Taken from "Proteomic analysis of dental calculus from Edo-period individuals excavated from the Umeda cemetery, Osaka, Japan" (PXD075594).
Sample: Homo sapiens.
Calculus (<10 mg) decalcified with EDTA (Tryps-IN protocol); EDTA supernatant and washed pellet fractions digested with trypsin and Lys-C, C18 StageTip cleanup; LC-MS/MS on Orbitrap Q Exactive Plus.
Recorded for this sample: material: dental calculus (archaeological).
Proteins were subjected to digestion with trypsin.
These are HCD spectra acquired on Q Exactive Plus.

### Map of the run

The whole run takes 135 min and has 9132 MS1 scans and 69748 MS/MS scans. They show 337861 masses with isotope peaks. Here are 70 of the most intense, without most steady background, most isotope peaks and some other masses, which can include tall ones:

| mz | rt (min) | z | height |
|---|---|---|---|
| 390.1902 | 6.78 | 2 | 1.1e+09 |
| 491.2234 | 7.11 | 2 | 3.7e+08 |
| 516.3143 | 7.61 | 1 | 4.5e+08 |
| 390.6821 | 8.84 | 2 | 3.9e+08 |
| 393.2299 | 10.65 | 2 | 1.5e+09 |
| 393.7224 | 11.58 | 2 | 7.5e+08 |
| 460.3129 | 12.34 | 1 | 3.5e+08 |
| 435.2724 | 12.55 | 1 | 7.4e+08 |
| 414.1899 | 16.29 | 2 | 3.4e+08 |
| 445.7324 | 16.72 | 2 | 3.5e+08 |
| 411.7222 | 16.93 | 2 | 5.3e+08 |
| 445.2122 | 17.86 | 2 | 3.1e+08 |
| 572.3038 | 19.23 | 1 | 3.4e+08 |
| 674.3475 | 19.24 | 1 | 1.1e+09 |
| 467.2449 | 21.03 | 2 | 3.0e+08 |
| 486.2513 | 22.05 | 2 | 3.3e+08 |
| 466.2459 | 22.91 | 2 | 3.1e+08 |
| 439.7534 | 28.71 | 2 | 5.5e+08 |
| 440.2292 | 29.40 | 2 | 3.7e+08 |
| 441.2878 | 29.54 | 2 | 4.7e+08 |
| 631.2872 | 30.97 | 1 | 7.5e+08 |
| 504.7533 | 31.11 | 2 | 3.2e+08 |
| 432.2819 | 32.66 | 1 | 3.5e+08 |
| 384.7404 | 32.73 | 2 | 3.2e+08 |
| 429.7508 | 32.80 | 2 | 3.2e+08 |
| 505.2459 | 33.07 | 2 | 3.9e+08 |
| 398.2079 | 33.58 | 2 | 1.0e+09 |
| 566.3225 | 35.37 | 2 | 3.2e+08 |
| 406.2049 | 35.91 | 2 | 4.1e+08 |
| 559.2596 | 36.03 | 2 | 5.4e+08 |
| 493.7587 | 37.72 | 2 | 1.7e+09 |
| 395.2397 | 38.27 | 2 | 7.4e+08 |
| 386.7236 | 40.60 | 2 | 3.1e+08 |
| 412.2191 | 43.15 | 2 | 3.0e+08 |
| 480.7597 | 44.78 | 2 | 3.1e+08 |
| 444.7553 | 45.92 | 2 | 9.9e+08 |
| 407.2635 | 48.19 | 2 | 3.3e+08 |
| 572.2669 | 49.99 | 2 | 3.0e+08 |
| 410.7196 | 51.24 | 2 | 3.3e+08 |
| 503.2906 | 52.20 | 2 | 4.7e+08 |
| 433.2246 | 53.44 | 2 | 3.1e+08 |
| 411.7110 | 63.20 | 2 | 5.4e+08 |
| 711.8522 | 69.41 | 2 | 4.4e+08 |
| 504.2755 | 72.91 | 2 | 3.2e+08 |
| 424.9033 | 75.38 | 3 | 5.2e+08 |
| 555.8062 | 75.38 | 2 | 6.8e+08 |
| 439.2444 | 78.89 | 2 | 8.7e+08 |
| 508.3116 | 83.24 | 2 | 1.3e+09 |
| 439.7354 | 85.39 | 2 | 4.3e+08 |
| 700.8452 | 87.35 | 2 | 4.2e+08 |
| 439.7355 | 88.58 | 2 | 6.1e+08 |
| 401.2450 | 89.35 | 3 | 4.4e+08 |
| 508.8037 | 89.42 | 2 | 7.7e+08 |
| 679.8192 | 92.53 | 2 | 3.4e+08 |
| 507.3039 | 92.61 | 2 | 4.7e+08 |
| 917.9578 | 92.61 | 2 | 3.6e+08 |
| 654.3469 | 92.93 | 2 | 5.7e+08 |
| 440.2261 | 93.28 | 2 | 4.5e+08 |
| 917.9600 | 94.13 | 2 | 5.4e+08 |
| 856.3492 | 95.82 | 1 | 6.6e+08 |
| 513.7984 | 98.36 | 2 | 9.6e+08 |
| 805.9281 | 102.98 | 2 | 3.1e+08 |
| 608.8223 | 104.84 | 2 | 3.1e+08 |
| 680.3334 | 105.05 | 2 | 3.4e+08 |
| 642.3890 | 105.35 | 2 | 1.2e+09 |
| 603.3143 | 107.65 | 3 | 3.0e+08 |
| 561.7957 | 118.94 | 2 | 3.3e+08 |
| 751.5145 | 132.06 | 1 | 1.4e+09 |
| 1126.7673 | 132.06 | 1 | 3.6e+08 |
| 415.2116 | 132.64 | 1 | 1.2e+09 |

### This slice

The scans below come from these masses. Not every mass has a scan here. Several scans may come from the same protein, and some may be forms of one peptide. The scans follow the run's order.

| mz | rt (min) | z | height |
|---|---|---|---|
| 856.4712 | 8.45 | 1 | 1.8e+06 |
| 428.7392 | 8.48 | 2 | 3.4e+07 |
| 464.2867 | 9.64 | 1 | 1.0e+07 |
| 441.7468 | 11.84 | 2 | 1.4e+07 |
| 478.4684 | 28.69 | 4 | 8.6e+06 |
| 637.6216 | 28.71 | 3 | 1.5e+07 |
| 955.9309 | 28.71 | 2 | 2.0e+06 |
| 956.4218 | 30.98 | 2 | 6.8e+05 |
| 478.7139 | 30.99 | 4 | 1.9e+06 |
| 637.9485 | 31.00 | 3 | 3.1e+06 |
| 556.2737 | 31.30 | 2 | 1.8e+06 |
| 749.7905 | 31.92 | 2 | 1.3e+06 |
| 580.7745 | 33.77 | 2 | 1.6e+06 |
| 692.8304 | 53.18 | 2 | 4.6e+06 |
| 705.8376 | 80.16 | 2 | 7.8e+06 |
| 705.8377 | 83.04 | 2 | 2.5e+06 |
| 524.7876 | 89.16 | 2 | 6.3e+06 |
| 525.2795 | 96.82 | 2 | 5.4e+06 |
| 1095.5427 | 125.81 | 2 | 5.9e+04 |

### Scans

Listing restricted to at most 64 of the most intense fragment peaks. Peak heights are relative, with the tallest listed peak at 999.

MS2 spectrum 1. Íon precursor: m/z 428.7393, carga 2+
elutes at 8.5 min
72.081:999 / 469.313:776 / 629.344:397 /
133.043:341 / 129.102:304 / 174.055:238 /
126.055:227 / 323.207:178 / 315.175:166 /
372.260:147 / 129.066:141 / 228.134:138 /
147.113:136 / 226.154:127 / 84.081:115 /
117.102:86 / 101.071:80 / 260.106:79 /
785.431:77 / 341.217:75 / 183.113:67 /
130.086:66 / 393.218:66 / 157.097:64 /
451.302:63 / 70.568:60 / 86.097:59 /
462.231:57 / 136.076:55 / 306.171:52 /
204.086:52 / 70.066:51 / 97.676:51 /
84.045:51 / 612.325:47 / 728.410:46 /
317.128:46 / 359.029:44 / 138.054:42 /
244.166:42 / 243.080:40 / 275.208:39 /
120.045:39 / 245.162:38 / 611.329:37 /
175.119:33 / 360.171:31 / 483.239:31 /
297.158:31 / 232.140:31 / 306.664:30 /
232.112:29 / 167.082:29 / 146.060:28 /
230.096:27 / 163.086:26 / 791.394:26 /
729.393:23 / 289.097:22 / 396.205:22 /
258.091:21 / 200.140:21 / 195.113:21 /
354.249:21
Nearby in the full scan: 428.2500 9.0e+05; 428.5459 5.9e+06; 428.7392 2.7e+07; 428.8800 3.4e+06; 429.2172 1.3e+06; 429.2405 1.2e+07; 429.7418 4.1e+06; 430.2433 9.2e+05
Annotated peaks: [(147.113, "y1"), (275.208, "y2"), (372.260, "y3"), (469.313, "y4"), (629.344, "y5"), (315.175, "y5^2"), (728.410, "y6"), (785.431, "y7"), (393.218, "y7^2"), (129.066, "b2"), (228.134, "b3"), (129.102, "y1-H2O"), (130.086, "y1-NH3"), (354.249, "y3-H2O"), (451.302, "y4-H2O"), (306.664, "y5-NH3^2"), (101.071, "a2"), (200.140, "a3"), (157.097, "GV internal"), (195.113, "PP internal"), (226.154, "PK internal"), (230.096, "C[Carbamidomethyl]P-CO internal"), (232.112, "VC[Carbamidomethyl]-CO internal"), (258.091, "C[Carbamidomethyl]P internal"), (260.106, "VC[Carbamidomethyl] internal"), (317.128, "GVC[Carbamidomethyl] internal"), (323.207, "PPK internal"), (483.239, "C[Carbamidomethyl]PPK internal"), (70.066, "immonium P"), (72.081, "immonium V"), (84.081, "immonium K-NH3"), (133.043, "immonium C(cam)")]
Candidate: AGVC[Carbamidomethyl]PPKK
Match confidence: 99%
From: Antileukoproteinase (SLPI, P03973)

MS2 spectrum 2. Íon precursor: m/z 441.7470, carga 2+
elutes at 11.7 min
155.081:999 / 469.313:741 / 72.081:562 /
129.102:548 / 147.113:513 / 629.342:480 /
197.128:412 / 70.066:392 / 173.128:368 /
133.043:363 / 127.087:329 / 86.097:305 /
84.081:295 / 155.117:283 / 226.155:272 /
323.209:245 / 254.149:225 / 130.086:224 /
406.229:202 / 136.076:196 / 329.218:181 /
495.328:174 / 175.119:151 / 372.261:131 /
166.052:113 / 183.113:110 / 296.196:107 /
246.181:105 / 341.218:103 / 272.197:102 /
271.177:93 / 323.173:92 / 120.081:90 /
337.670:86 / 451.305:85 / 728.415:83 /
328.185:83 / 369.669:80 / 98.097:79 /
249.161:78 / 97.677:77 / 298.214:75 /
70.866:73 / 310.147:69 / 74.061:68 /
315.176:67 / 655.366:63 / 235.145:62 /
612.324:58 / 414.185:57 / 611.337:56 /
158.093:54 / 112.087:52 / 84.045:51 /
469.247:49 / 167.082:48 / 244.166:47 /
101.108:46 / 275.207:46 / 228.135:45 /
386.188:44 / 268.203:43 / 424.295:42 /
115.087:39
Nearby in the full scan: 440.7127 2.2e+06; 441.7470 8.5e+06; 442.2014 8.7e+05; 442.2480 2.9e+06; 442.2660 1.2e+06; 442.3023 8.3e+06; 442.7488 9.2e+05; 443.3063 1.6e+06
Compared with scan 1, the neutral mass is about 26.02 Da heavier. Shared peaks include scan 1's y1, y2, y3, y4, y5, y5^2 and y6. Moved by the same mass: scan 1's b2 to 155.081, b3 to 254.149.
Annotated peaks: [(147.113, "y1"), (275.207, "y2"), (372.261, "y3"), (469.313, "y4"), (629.342, "y5"), (315.176, "y5^2"), (728.415, "y6"), (155.081, "b2"), (254.149, "b3"), (414.185, "b4"), (129.102, "y1-H2O"), (130.086, "y1-NH3"), (451.305, "y4-H2O"), (612.324, "y5-NH3"), (127.087, "a2"), (226.155, "a3"), (386.188, "a4"), (323.209, "PPK internal"), (70.066, "immonium P"), (72.081, "immonium V"), (84.081, "immonium K-NH3"), (101.108, "immonium K"), (133.043, "immonium C(cam)")]
Candidate: [Delta:H(2)C(2)]-AGVC[Carbamidomethyl]PPKK
Match confidence: 65%
From: Antileukoproteinase (SLPI, P03973), if the peptide is right

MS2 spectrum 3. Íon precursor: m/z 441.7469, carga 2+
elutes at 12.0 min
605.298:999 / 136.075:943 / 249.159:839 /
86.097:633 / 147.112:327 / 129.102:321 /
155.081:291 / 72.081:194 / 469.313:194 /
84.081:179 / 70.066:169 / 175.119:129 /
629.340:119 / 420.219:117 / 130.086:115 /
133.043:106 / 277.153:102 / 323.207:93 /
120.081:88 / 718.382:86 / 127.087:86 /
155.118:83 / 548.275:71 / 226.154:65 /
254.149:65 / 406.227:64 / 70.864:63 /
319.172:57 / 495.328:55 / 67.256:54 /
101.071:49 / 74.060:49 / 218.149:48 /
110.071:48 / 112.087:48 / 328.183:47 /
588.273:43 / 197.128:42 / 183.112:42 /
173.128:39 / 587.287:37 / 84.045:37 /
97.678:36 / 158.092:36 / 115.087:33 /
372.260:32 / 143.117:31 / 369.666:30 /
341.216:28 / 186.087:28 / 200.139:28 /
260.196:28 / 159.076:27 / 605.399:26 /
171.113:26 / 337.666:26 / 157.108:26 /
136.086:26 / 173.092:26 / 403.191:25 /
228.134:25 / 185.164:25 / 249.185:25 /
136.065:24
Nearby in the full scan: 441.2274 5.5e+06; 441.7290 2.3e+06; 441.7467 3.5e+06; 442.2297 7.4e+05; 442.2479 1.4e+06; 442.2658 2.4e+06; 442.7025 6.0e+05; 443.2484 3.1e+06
Annotated peaks: [(147.112, "y1"), (372.260, "y3"), (469.313, "y4"), (629.340, "y5"), (155.081, "b2"), (254.149, "b3"), (129.102, "y1-H2O"), (130.086, "y1-NH3"), (127.087, "a2"), (226.154, "a3"), (323.207, "PPK internal"), (70.066, "immonium P"), (72.081, "immonium V"), (84.081, "immonium K-NH3"), (133.043, "immonium C(cam)")]
Candidate: [Delta:H(2)C(2)]-AGVC[Carbamidomethyl]PPKK
Match confidence: 40%
From: Antileukoproteinase (SLPI, P03973), if the peptide is right

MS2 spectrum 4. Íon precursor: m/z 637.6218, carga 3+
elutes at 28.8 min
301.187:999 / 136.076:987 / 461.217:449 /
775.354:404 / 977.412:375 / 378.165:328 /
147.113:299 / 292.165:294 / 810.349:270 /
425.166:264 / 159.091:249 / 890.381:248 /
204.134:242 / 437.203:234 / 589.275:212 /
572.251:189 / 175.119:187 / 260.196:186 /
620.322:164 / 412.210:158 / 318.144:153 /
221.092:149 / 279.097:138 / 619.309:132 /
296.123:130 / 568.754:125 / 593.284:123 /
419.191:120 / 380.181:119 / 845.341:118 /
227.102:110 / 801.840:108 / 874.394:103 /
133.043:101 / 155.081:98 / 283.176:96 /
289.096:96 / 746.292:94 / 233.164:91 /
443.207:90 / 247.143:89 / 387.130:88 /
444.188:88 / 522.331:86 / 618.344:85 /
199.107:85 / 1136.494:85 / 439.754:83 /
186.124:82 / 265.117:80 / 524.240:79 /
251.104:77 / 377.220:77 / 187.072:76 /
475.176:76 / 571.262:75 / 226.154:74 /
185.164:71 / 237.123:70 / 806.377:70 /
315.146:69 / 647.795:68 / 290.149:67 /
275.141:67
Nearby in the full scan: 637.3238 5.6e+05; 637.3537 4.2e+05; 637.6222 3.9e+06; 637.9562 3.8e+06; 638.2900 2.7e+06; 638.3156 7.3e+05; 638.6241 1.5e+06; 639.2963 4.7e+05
Annotated peaks: [(147.113, "y1"), (204.134, "y2"), (301.187, "y3"), (461.217, "y4"), (589.275, "y5"), (775.354, "y6"), (890.381, "y7"), (977.412, "y8"), (810.349, "y13^2"), (874.394, "y14^2"), (292.165, "b2"), (1136.494, "b9"), (568.754, "b9^2"), (186.124, "y2-H2O"), (283.176, "y3-H2O"), (443.207, "y4-H2O"), (444.188, "y4-NH3"), (572.251, "y5-NH3"), (801.840, "y13-NH3^2"), (275.141, "b2-NH3"), (155.081, "PG internal"), (199.107, "PE-CO internal"), (226.154, "KP internal"), (227.102, "PE internal"), (289.096, "C[Carbamidomethyl]Q internal"), (315.146, "WQ internal"), (387.130, "PEC[Carbamidomethyl] internal"), (475.176, "WQC[Carbamidomethyl] internal"), (133.043, "immonium C(cam)"), (136.076, "immonium Y"), (159.091, "immonium W")]
Candidate: YKKPEC[Carbamidomethyl]QSDWQC[Carbamidomethyl]PGK
Match confidence: 99%
From: Antileukoproteinase (SLPI, P03973)

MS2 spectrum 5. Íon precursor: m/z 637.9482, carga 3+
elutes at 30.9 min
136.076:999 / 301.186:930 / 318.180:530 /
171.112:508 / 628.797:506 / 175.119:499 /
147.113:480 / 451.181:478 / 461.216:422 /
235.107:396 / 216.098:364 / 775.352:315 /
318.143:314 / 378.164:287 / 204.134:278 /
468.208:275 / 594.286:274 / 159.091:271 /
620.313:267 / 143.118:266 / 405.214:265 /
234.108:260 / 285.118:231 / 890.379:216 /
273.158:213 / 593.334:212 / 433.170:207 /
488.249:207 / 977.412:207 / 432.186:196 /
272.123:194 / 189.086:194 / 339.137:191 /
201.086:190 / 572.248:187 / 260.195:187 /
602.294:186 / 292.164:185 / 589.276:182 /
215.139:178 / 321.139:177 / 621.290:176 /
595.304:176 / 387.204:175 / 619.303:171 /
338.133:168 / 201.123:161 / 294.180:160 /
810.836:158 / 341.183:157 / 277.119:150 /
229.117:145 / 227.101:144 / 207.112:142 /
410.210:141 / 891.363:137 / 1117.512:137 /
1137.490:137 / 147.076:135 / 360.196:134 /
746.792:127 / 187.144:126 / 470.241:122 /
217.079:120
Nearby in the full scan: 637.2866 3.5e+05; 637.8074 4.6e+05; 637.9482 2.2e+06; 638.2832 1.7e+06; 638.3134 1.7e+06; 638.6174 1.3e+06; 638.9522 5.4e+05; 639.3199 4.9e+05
Compared with scan 4, this peptide measures about 0.98 Da heavier. Shared peaks include that scan's y1, y2, y3, y4, y5, y6, y7 and y8. Moved by the same mass, divided by the ion's charge: that scan's b9 to 1137.490, y13^2 to 810.836.
Annotated peaks: [(147.113, "y1"), (204.134, "y2"), (301.186, "y3"), (461.216, "y4"), (589.276, "y5"), (775.352, "y6"), (890.379, "y7"), (977.412, "y8"), (746.792, "y12^2"), (810.836, "y13^2"), (292.164, "b2"), (1137.490, "b9"), (572.248, "y5-NH3"), (136.076, "immonium Y"), (159.091, "immonium W")]
Candidate: YKKPEC[Carbamidomethyl]Q[Deamidated]SDWQC[Carbamidomethyl]PGK
Match confidence: 95%
From: Antileukoproteinase (SLPI, P03973)

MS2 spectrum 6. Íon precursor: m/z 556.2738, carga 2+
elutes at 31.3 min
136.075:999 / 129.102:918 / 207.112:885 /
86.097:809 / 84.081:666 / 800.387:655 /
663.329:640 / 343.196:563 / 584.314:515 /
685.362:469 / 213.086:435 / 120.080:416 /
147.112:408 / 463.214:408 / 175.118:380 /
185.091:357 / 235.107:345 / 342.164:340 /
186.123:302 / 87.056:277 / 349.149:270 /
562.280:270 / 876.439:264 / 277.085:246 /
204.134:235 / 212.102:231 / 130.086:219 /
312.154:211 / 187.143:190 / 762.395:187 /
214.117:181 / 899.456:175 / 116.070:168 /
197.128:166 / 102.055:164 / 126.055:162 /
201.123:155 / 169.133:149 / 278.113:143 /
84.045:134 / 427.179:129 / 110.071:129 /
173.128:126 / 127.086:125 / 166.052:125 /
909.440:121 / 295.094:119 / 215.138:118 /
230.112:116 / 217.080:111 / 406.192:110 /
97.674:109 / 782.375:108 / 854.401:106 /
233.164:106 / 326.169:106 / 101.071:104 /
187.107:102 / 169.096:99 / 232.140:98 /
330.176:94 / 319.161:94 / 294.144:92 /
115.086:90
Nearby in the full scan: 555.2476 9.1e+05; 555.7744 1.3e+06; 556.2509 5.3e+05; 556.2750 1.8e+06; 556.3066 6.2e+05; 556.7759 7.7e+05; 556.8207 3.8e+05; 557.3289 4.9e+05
Annotated peaks: [(175.118, "y1"), (584.314, "y5"), (685.362, "y6"), (800.387, "y7"), (899.456, "y8"), (213.086, "b2"), (312.154, "b3"), (427.179, "b4"), (782.375, "y7-H2O"), (294.144, "b3-H2O"), (185.091, "a2"), (87.056, "immonium N")]
Candidate: DPVDTPNPTR
Match confidence: 99%
From: Antileukoproteinase (SLPI, P03973)

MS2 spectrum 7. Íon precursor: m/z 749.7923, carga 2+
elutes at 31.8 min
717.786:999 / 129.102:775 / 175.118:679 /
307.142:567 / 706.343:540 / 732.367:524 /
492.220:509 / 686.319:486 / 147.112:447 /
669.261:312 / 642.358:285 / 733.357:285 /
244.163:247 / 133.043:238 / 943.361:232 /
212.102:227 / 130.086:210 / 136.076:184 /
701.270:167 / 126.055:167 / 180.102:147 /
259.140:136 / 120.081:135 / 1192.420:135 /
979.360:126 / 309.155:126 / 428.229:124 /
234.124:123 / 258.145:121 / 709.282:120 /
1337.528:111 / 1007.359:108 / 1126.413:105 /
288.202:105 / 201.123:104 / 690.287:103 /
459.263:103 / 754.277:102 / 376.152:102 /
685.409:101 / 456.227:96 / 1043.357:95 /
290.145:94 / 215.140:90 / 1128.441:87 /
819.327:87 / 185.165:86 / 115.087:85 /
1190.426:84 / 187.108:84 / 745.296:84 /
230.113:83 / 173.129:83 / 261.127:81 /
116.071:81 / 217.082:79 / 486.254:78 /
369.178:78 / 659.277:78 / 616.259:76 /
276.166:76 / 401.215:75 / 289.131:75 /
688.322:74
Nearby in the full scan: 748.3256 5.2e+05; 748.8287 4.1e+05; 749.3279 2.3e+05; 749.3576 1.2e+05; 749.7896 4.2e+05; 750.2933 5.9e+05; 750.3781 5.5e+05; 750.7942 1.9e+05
Annotated peaks: [(147.112, "y1"), (307.142, "y2"), (492.220, "y4"), (754.277, "y6"), (1043.357, "y8"), (1190.426, "y9"), (701.270, "y11^2"), (309.155, "b3"), (456.227, "b4"), (616.259, "b5"), (745.296, "b6"), (1007.359, "b8"), (1192.420, "b10"), (129.102, "y1-H2O"), (130.086, "y1-NH3"), (289.131, "y2-H2O"), (690.287, "y6-CH4SO"), (819.327, "y7-CH4SO"), (1337.528, "y11-CH4SO"), (669.261, "y11-CH4SO^2"), (943.361, "b8-CH4SO"), (1128.441, "b10-CH4SO"), (428.229, "a4"), (979.360, "a8"), (717.786, "p-CH4SO^2"), (120.081, "immonium F"), (133.043, "immonium C(cam)")]
Candidate: PPNFC[Carbamidomethyl]EM[Oxidation]DGQC[Carbamidomethyl]K
Match confidence: 99%
From: Antileukoproteinase (SLPI, P03973)

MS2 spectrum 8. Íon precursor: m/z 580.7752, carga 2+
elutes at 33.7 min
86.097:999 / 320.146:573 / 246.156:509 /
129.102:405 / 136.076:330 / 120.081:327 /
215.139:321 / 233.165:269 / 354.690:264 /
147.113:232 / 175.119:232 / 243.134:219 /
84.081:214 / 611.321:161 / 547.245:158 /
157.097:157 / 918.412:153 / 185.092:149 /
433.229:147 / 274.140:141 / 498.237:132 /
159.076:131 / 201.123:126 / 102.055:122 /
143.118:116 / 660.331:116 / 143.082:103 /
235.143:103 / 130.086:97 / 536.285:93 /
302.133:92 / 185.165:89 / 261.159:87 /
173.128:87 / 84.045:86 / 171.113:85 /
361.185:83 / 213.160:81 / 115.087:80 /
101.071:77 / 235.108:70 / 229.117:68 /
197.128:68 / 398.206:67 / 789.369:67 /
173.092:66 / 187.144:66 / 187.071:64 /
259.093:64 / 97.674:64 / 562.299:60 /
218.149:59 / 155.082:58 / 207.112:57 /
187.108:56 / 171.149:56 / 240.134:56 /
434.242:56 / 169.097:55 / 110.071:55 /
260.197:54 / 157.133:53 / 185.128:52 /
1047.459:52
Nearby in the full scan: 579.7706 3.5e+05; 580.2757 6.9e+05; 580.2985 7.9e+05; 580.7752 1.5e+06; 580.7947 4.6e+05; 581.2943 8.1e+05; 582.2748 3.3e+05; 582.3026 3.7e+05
Annotated peaks: [(175.119, "y1"), (246.156, "y2"), (547.245, "y5"), (660.331, "y6"), (789.369, "y7"), (918.412, "y8"), (1047.459, "y9"), (243.134, "b2"), (215.139, "a2"), (84.045, "immonium E-H2O"), (86.097, "immonium L/I"), (102.055, "immonium E")]
Candidate: IEEELGDEAR
Match confidence: 95%
From: Gamma-enolase (ENO2, P09104)

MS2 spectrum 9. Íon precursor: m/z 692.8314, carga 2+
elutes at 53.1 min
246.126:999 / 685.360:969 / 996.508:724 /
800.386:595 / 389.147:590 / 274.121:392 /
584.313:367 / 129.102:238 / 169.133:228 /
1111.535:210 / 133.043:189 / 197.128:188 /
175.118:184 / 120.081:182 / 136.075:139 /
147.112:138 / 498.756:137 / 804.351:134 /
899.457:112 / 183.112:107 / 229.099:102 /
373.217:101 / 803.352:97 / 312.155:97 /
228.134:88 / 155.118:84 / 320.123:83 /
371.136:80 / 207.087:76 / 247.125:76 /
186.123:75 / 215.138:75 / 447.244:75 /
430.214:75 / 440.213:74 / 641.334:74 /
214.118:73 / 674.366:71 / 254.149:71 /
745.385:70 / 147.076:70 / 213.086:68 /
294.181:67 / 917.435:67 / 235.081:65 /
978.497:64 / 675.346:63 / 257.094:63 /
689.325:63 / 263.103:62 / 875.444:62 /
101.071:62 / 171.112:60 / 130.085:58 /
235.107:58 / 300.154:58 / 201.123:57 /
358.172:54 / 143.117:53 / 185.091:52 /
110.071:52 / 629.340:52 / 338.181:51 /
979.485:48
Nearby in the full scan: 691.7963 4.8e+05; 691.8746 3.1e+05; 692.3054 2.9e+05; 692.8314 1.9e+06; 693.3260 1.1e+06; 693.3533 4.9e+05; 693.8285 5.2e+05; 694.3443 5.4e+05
Against scan 6, this peptide measures about 273.12 Da heavier. Recurring here: that scan's y1, y5, y6, y7 and y8.
Annotated peaks: [(175.118, "y1"), (373.217, "y3"), (584.313, "y5"), (685.360, "y6"), (800.386, "y7"), (899.457, "y8"), (996.508, "y9"), (498.756, "y9^2"), (1111.535, "y10"), (274.121, "b2"), (389.147, "b3"), (978.497, "y9-H2O"), (979.485, "y9-NH3"), (371.136, "b3-H2O"), (133.043, "a1"), (246.126, "a2"), (169.133, "PV-CO internal"), (185.091, "DP-CO internal"), (197.128, "PV internal"), (213.086, "DP internal"), (312.155, "DPV internal")]
Candidate: C[Carbamidomethyl]LDPVDTPNPTR
Match confidence: 99%
From: Antileukoproteinase (SLPI, P03973)

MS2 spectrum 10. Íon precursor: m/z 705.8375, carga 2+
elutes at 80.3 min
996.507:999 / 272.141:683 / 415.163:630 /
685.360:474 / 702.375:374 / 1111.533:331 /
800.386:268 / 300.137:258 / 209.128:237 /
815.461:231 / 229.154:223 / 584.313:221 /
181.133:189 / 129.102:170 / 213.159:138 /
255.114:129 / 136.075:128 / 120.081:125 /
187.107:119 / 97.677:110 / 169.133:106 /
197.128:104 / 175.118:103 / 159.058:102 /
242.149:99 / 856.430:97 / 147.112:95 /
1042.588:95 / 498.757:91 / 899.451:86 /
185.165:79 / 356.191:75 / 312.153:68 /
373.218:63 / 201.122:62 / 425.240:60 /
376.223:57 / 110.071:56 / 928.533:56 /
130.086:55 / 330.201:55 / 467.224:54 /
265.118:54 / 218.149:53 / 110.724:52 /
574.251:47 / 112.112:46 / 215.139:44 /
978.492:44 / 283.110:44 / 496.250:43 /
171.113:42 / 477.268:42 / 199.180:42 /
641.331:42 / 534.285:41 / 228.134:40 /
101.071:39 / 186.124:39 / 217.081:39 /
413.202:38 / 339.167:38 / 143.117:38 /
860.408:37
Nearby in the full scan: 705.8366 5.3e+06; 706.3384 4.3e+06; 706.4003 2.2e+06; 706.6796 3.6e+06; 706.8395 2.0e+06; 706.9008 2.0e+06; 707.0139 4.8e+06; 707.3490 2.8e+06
Relative to scan 9, the neutral mass is about 26.01 Da heavier. Recurring here: scan 9's y3, y5, y6, y7, y8, y9, y9^2 and y10. Moved by the same mass: scan 9's b2 to 300.137, b3 to 415.163.
Annotated peaks: [(175.118, "y1"), (373.218, "y3"), (584.313, "y5"), (685.360, "y6"), (800.386, "y7"), (899.451, "y8"), (996.507, "y9"), (498.757, "y9^2"), (1111.533, "y10"), (300.137, "b2"), (415.163, "b3"), (356.191, "y3-NH3"), (978.492, "y9-H2O"), (159.058, "a1"), (272.141, "a2"), (169.133, "PV-CO internal"), (197.128, "PV internal"), (217.081, "DT internal"), (312.153, "DPV internal"), (413.202, "PVDT internal"), (425.240, "LDPV internal")]
Candidate: [Delta:H(2)C(2)]-C[Carbamidomethyl]LDPVDTPNPTR
Match confidence: 85%
From: Antileukoproteinase (SLPI, P03973)

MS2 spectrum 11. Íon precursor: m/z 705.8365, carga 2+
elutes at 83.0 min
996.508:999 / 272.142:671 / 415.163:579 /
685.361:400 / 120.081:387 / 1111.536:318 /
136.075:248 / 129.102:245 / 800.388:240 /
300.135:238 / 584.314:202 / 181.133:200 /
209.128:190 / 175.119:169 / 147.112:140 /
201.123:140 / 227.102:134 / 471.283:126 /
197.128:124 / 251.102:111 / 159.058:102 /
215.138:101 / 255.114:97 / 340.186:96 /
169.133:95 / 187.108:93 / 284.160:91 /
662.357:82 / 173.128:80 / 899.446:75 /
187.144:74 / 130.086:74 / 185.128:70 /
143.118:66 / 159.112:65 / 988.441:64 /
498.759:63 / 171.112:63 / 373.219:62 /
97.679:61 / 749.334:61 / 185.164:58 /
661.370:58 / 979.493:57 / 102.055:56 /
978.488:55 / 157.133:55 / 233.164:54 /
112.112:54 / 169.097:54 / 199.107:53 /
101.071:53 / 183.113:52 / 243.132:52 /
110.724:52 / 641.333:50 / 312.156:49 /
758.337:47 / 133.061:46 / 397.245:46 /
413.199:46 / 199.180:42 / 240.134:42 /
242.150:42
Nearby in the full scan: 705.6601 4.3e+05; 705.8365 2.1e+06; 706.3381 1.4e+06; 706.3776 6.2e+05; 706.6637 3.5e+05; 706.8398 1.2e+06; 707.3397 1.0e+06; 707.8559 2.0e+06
The same precursor as scan 10, but 3 min later. The peaks in common include scan 10's y1, y3, y5, y6, y7, y9, y9^2 and y10.
Annotated peaks: [(175.119, "y1"), (373.219, "y3"), (584.314, "y5"), (685.361, "y6"), (800.388, "y7"), (996.508, "y9"), (498.759, "y9^2"), (1111.536, "y10"), (300.135, "b2"), (415.163, "b3"), (978.488, "y9-H2O"), (159.058, "a1"), (272.142, "a2"), (169.133, "PV-CO internal"), (171.112, "TP-CO internal"), (197.128, "PV internal"), (199.107, "TP internal"), (312.156, "DPV internal"), (413.199, "PVDT internal"), (979.493, "y9-H2O 13C")]
Candidate: [Delta:H(2)C(2)]-C[Carbamidomethyl]LDPVDTPNPTR
Match confidence: 85%
From: Antileukoproteinase (SLPI, P03973)

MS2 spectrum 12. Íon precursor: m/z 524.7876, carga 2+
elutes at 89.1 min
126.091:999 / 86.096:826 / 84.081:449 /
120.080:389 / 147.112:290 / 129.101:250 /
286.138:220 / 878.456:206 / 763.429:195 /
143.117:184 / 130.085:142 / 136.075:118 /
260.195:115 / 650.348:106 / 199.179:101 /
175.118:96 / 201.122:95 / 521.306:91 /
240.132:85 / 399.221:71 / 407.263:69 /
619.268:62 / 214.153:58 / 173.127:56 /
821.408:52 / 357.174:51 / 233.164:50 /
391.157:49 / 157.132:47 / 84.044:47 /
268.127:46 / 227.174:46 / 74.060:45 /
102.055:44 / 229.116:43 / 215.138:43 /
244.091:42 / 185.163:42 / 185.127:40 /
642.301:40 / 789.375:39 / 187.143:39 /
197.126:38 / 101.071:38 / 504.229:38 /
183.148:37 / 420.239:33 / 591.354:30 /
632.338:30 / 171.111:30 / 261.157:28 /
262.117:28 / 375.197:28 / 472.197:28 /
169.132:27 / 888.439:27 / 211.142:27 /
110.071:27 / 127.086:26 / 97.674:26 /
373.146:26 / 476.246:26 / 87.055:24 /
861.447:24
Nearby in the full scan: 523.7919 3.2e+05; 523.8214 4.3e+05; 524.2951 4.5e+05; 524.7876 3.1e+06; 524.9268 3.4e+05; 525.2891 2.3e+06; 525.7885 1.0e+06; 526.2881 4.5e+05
Annotated peaks: [(147.112, "y1"), (407.263, "y3"), (521.306, "y4"), (261.157, "y4^2"), (650.348, "y5"), (763.429, "y6"), (286.138, "b3"), (399.221, "b4"), (642.301, "b6"), (129.101, "y1-H2O"), (130.085, "y1-NH3"), (632.338, "y5-H2O"), (268.127, "b3-H2O"), (102.055, "a1"), (357.174, "IEN internal"), (375.197, "NLF internal"), (84.044, "immonium E-H2O"), (84.081, "immonium K-NH3"), (86.096, "immonium L/I"), (87.055, "immonium N"), (120.080, "immonium F")]
Candidate: EGVIENLFK
Match confidence: 40%

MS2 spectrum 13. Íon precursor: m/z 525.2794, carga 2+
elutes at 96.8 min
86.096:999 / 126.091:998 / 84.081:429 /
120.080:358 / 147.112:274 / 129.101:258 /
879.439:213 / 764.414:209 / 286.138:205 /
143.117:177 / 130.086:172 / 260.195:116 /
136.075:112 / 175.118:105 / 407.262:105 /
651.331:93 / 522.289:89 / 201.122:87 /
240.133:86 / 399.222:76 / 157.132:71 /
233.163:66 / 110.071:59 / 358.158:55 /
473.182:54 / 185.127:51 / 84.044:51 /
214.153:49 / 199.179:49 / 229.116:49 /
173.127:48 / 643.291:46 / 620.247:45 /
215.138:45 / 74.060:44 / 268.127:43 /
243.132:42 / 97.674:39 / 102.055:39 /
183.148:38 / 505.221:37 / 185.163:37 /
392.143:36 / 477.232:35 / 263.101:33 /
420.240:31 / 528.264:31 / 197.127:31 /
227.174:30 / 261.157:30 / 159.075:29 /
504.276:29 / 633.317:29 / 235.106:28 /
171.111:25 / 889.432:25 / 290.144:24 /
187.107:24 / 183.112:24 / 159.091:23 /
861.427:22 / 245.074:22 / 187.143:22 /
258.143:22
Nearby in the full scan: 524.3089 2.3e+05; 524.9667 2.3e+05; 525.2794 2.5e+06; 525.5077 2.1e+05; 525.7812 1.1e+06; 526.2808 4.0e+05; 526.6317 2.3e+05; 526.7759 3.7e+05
Annotated peaks: [(147.112, "y1"), (407.262, "y3"), (522.289, "y4"), (651.331, "y5"), (764.414, "y6"), (286.138, "b3"), (399.222, "b4"), (528.264, "b5"), (643.291, "b6"), (129.101, "y1-H2O"), (130.086, "y1-NH3"), (504.276, "y4-H2O"), (633.317, "y5-H2O"), (268.127, "b3-H2O"), (102.055, "a1"), (159.075, "a2"), (258.143, "a3"), (201.122, "N[Deamidated]L-CO internal"), (215.138, "IE-CO internal"), (229.116, "N[Deamidated]L internal"), (233.163, "LF-CO internal"), (243.132, "IE internal"), (245.074, "EN[Deamidated] internal"), (261.157, "LF internal"), (358.158, "IEN[Deamidated] internal"), (84.044, "immonium E-H2O"), (84.081, "immonium K-NH3"), (86.096, "immonium L/I"), (120.080, "immonium F")]
Candidate: EGVIEN[Deamidated]LFK
Match confidence: 70%

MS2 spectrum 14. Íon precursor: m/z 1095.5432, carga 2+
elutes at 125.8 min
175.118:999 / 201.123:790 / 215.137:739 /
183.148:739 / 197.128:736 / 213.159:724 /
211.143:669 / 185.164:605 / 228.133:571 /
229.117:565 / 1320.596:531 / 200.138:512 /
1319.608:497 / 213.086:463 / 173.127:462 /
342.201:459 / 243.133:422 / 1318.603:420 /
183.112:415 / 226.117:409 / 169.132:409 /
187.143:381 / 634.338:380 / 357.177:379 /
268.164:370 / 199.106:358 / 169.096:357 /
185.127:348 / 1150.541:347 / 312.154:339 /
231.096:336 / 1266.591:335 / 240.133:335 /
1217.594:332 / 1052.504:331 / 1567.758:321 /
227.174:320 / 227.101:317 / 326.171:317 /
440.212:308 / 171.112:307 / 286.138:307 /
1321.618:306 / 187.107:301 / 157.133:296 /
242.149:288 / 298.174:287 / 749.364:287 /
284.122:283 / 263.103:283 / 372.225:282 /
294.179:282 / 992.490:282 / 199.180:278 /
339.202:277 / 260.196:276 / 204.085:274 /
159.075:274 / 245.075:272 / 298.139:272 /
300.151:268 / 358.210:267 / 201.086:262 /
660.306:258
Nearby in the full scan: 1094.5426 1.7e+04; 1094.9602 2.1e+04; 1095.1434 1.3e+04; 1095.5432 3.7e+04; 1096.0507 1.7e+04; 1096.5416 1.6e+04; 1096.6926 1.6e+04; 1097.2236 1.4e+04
Annotated peaks: -
Candidate: not identified

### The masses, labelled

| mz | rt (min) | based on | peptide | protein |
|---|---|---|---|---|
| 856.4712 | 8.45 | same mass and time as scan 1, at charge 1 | AGVC[Carbamidomethyl]PPKK | SLPI |
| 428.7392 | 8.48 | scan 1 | AGVC[Carbamidomethyl]PPKK | SLPI |
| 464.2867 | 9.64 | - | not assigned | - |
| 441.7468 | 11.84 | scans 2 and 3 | [Delta:H(2)C(2)]-AGVC[Carbamidomethyl]PPKK (uncertain) | SLPI, if the peptide is right |
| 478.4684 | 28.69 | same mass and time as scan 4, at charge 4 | YKKPEC[Carbamidomethyl]QSDWQC[Carbamidomethyl]PGK | SLPI |
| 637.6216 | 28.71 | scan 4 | YKKPEC[Carbamidomethyl]QSDWQC[Carbamidomethyl]PGK | SLPI |
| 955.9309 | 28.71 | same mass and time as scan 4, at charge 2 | YKKPEC[Carbamidomethyl]QSDWQC[Carbamidomethyl]PGK | SLPI |
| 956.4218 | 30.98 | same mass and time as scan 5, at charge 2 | YKKPEC[Carbamidomethyl]Q[Deamidated]SDWQC[Carbamidomethyl]PGK | SLPI |
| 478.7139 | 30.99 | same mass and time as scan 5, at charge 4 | YKKPEC[Carbamidomethyl]Q[Deamidated]SDWQC[Carbamidomethyl]PGK | SLPI |
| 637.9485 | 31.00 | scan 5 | YKKPEC[Carbamidomethyl]Q[Deamidated]SDWQC[Carbamidomethyl]PGK | SLPI |
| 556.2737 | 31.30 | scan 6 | DPVDTPNPTR | SLPI |
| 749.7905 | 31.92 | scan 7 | PPNFC[Carbamidomethyl]EM[Oxidation]DGQC[Carbamidomethyl]K | SLPI |
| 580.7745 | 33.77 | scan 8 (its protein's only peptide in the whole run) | IEEELGDEAR | ENO2 (rests on one peptide) |
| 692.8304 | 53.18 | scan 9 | C[Carbamidomethyl]LDPVDTPNPTR | SLPI |
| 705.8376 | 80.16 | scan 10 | [Delta:H(2)C(2)]-C[Carbamidomethyl]LDPVDTPNPTR | SLPI |
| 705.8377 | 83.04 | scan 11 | [Delta:H(2)C(2)]-C[Carbamidomethyl]LDPVDTPNPTR | SLPI |
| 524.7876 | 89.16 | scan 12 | EGVIENLFK (only a guess) | - |
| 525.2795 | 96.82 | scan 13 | EGVIEN[Deamidated]LFK (uncertain) | - |
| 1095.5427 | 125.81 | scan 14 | not assigned | - |

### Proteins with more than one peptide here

- Scans 1, 4, 5, 6, 7, 9, 10 and 11: 5 peptides of Antileukoproteinase (SLPI, P03973). These scans cover residues 32-39, 46-60, 72-83 and 101-112 of its 132 residues. Scans 2 and 3 may belong here too.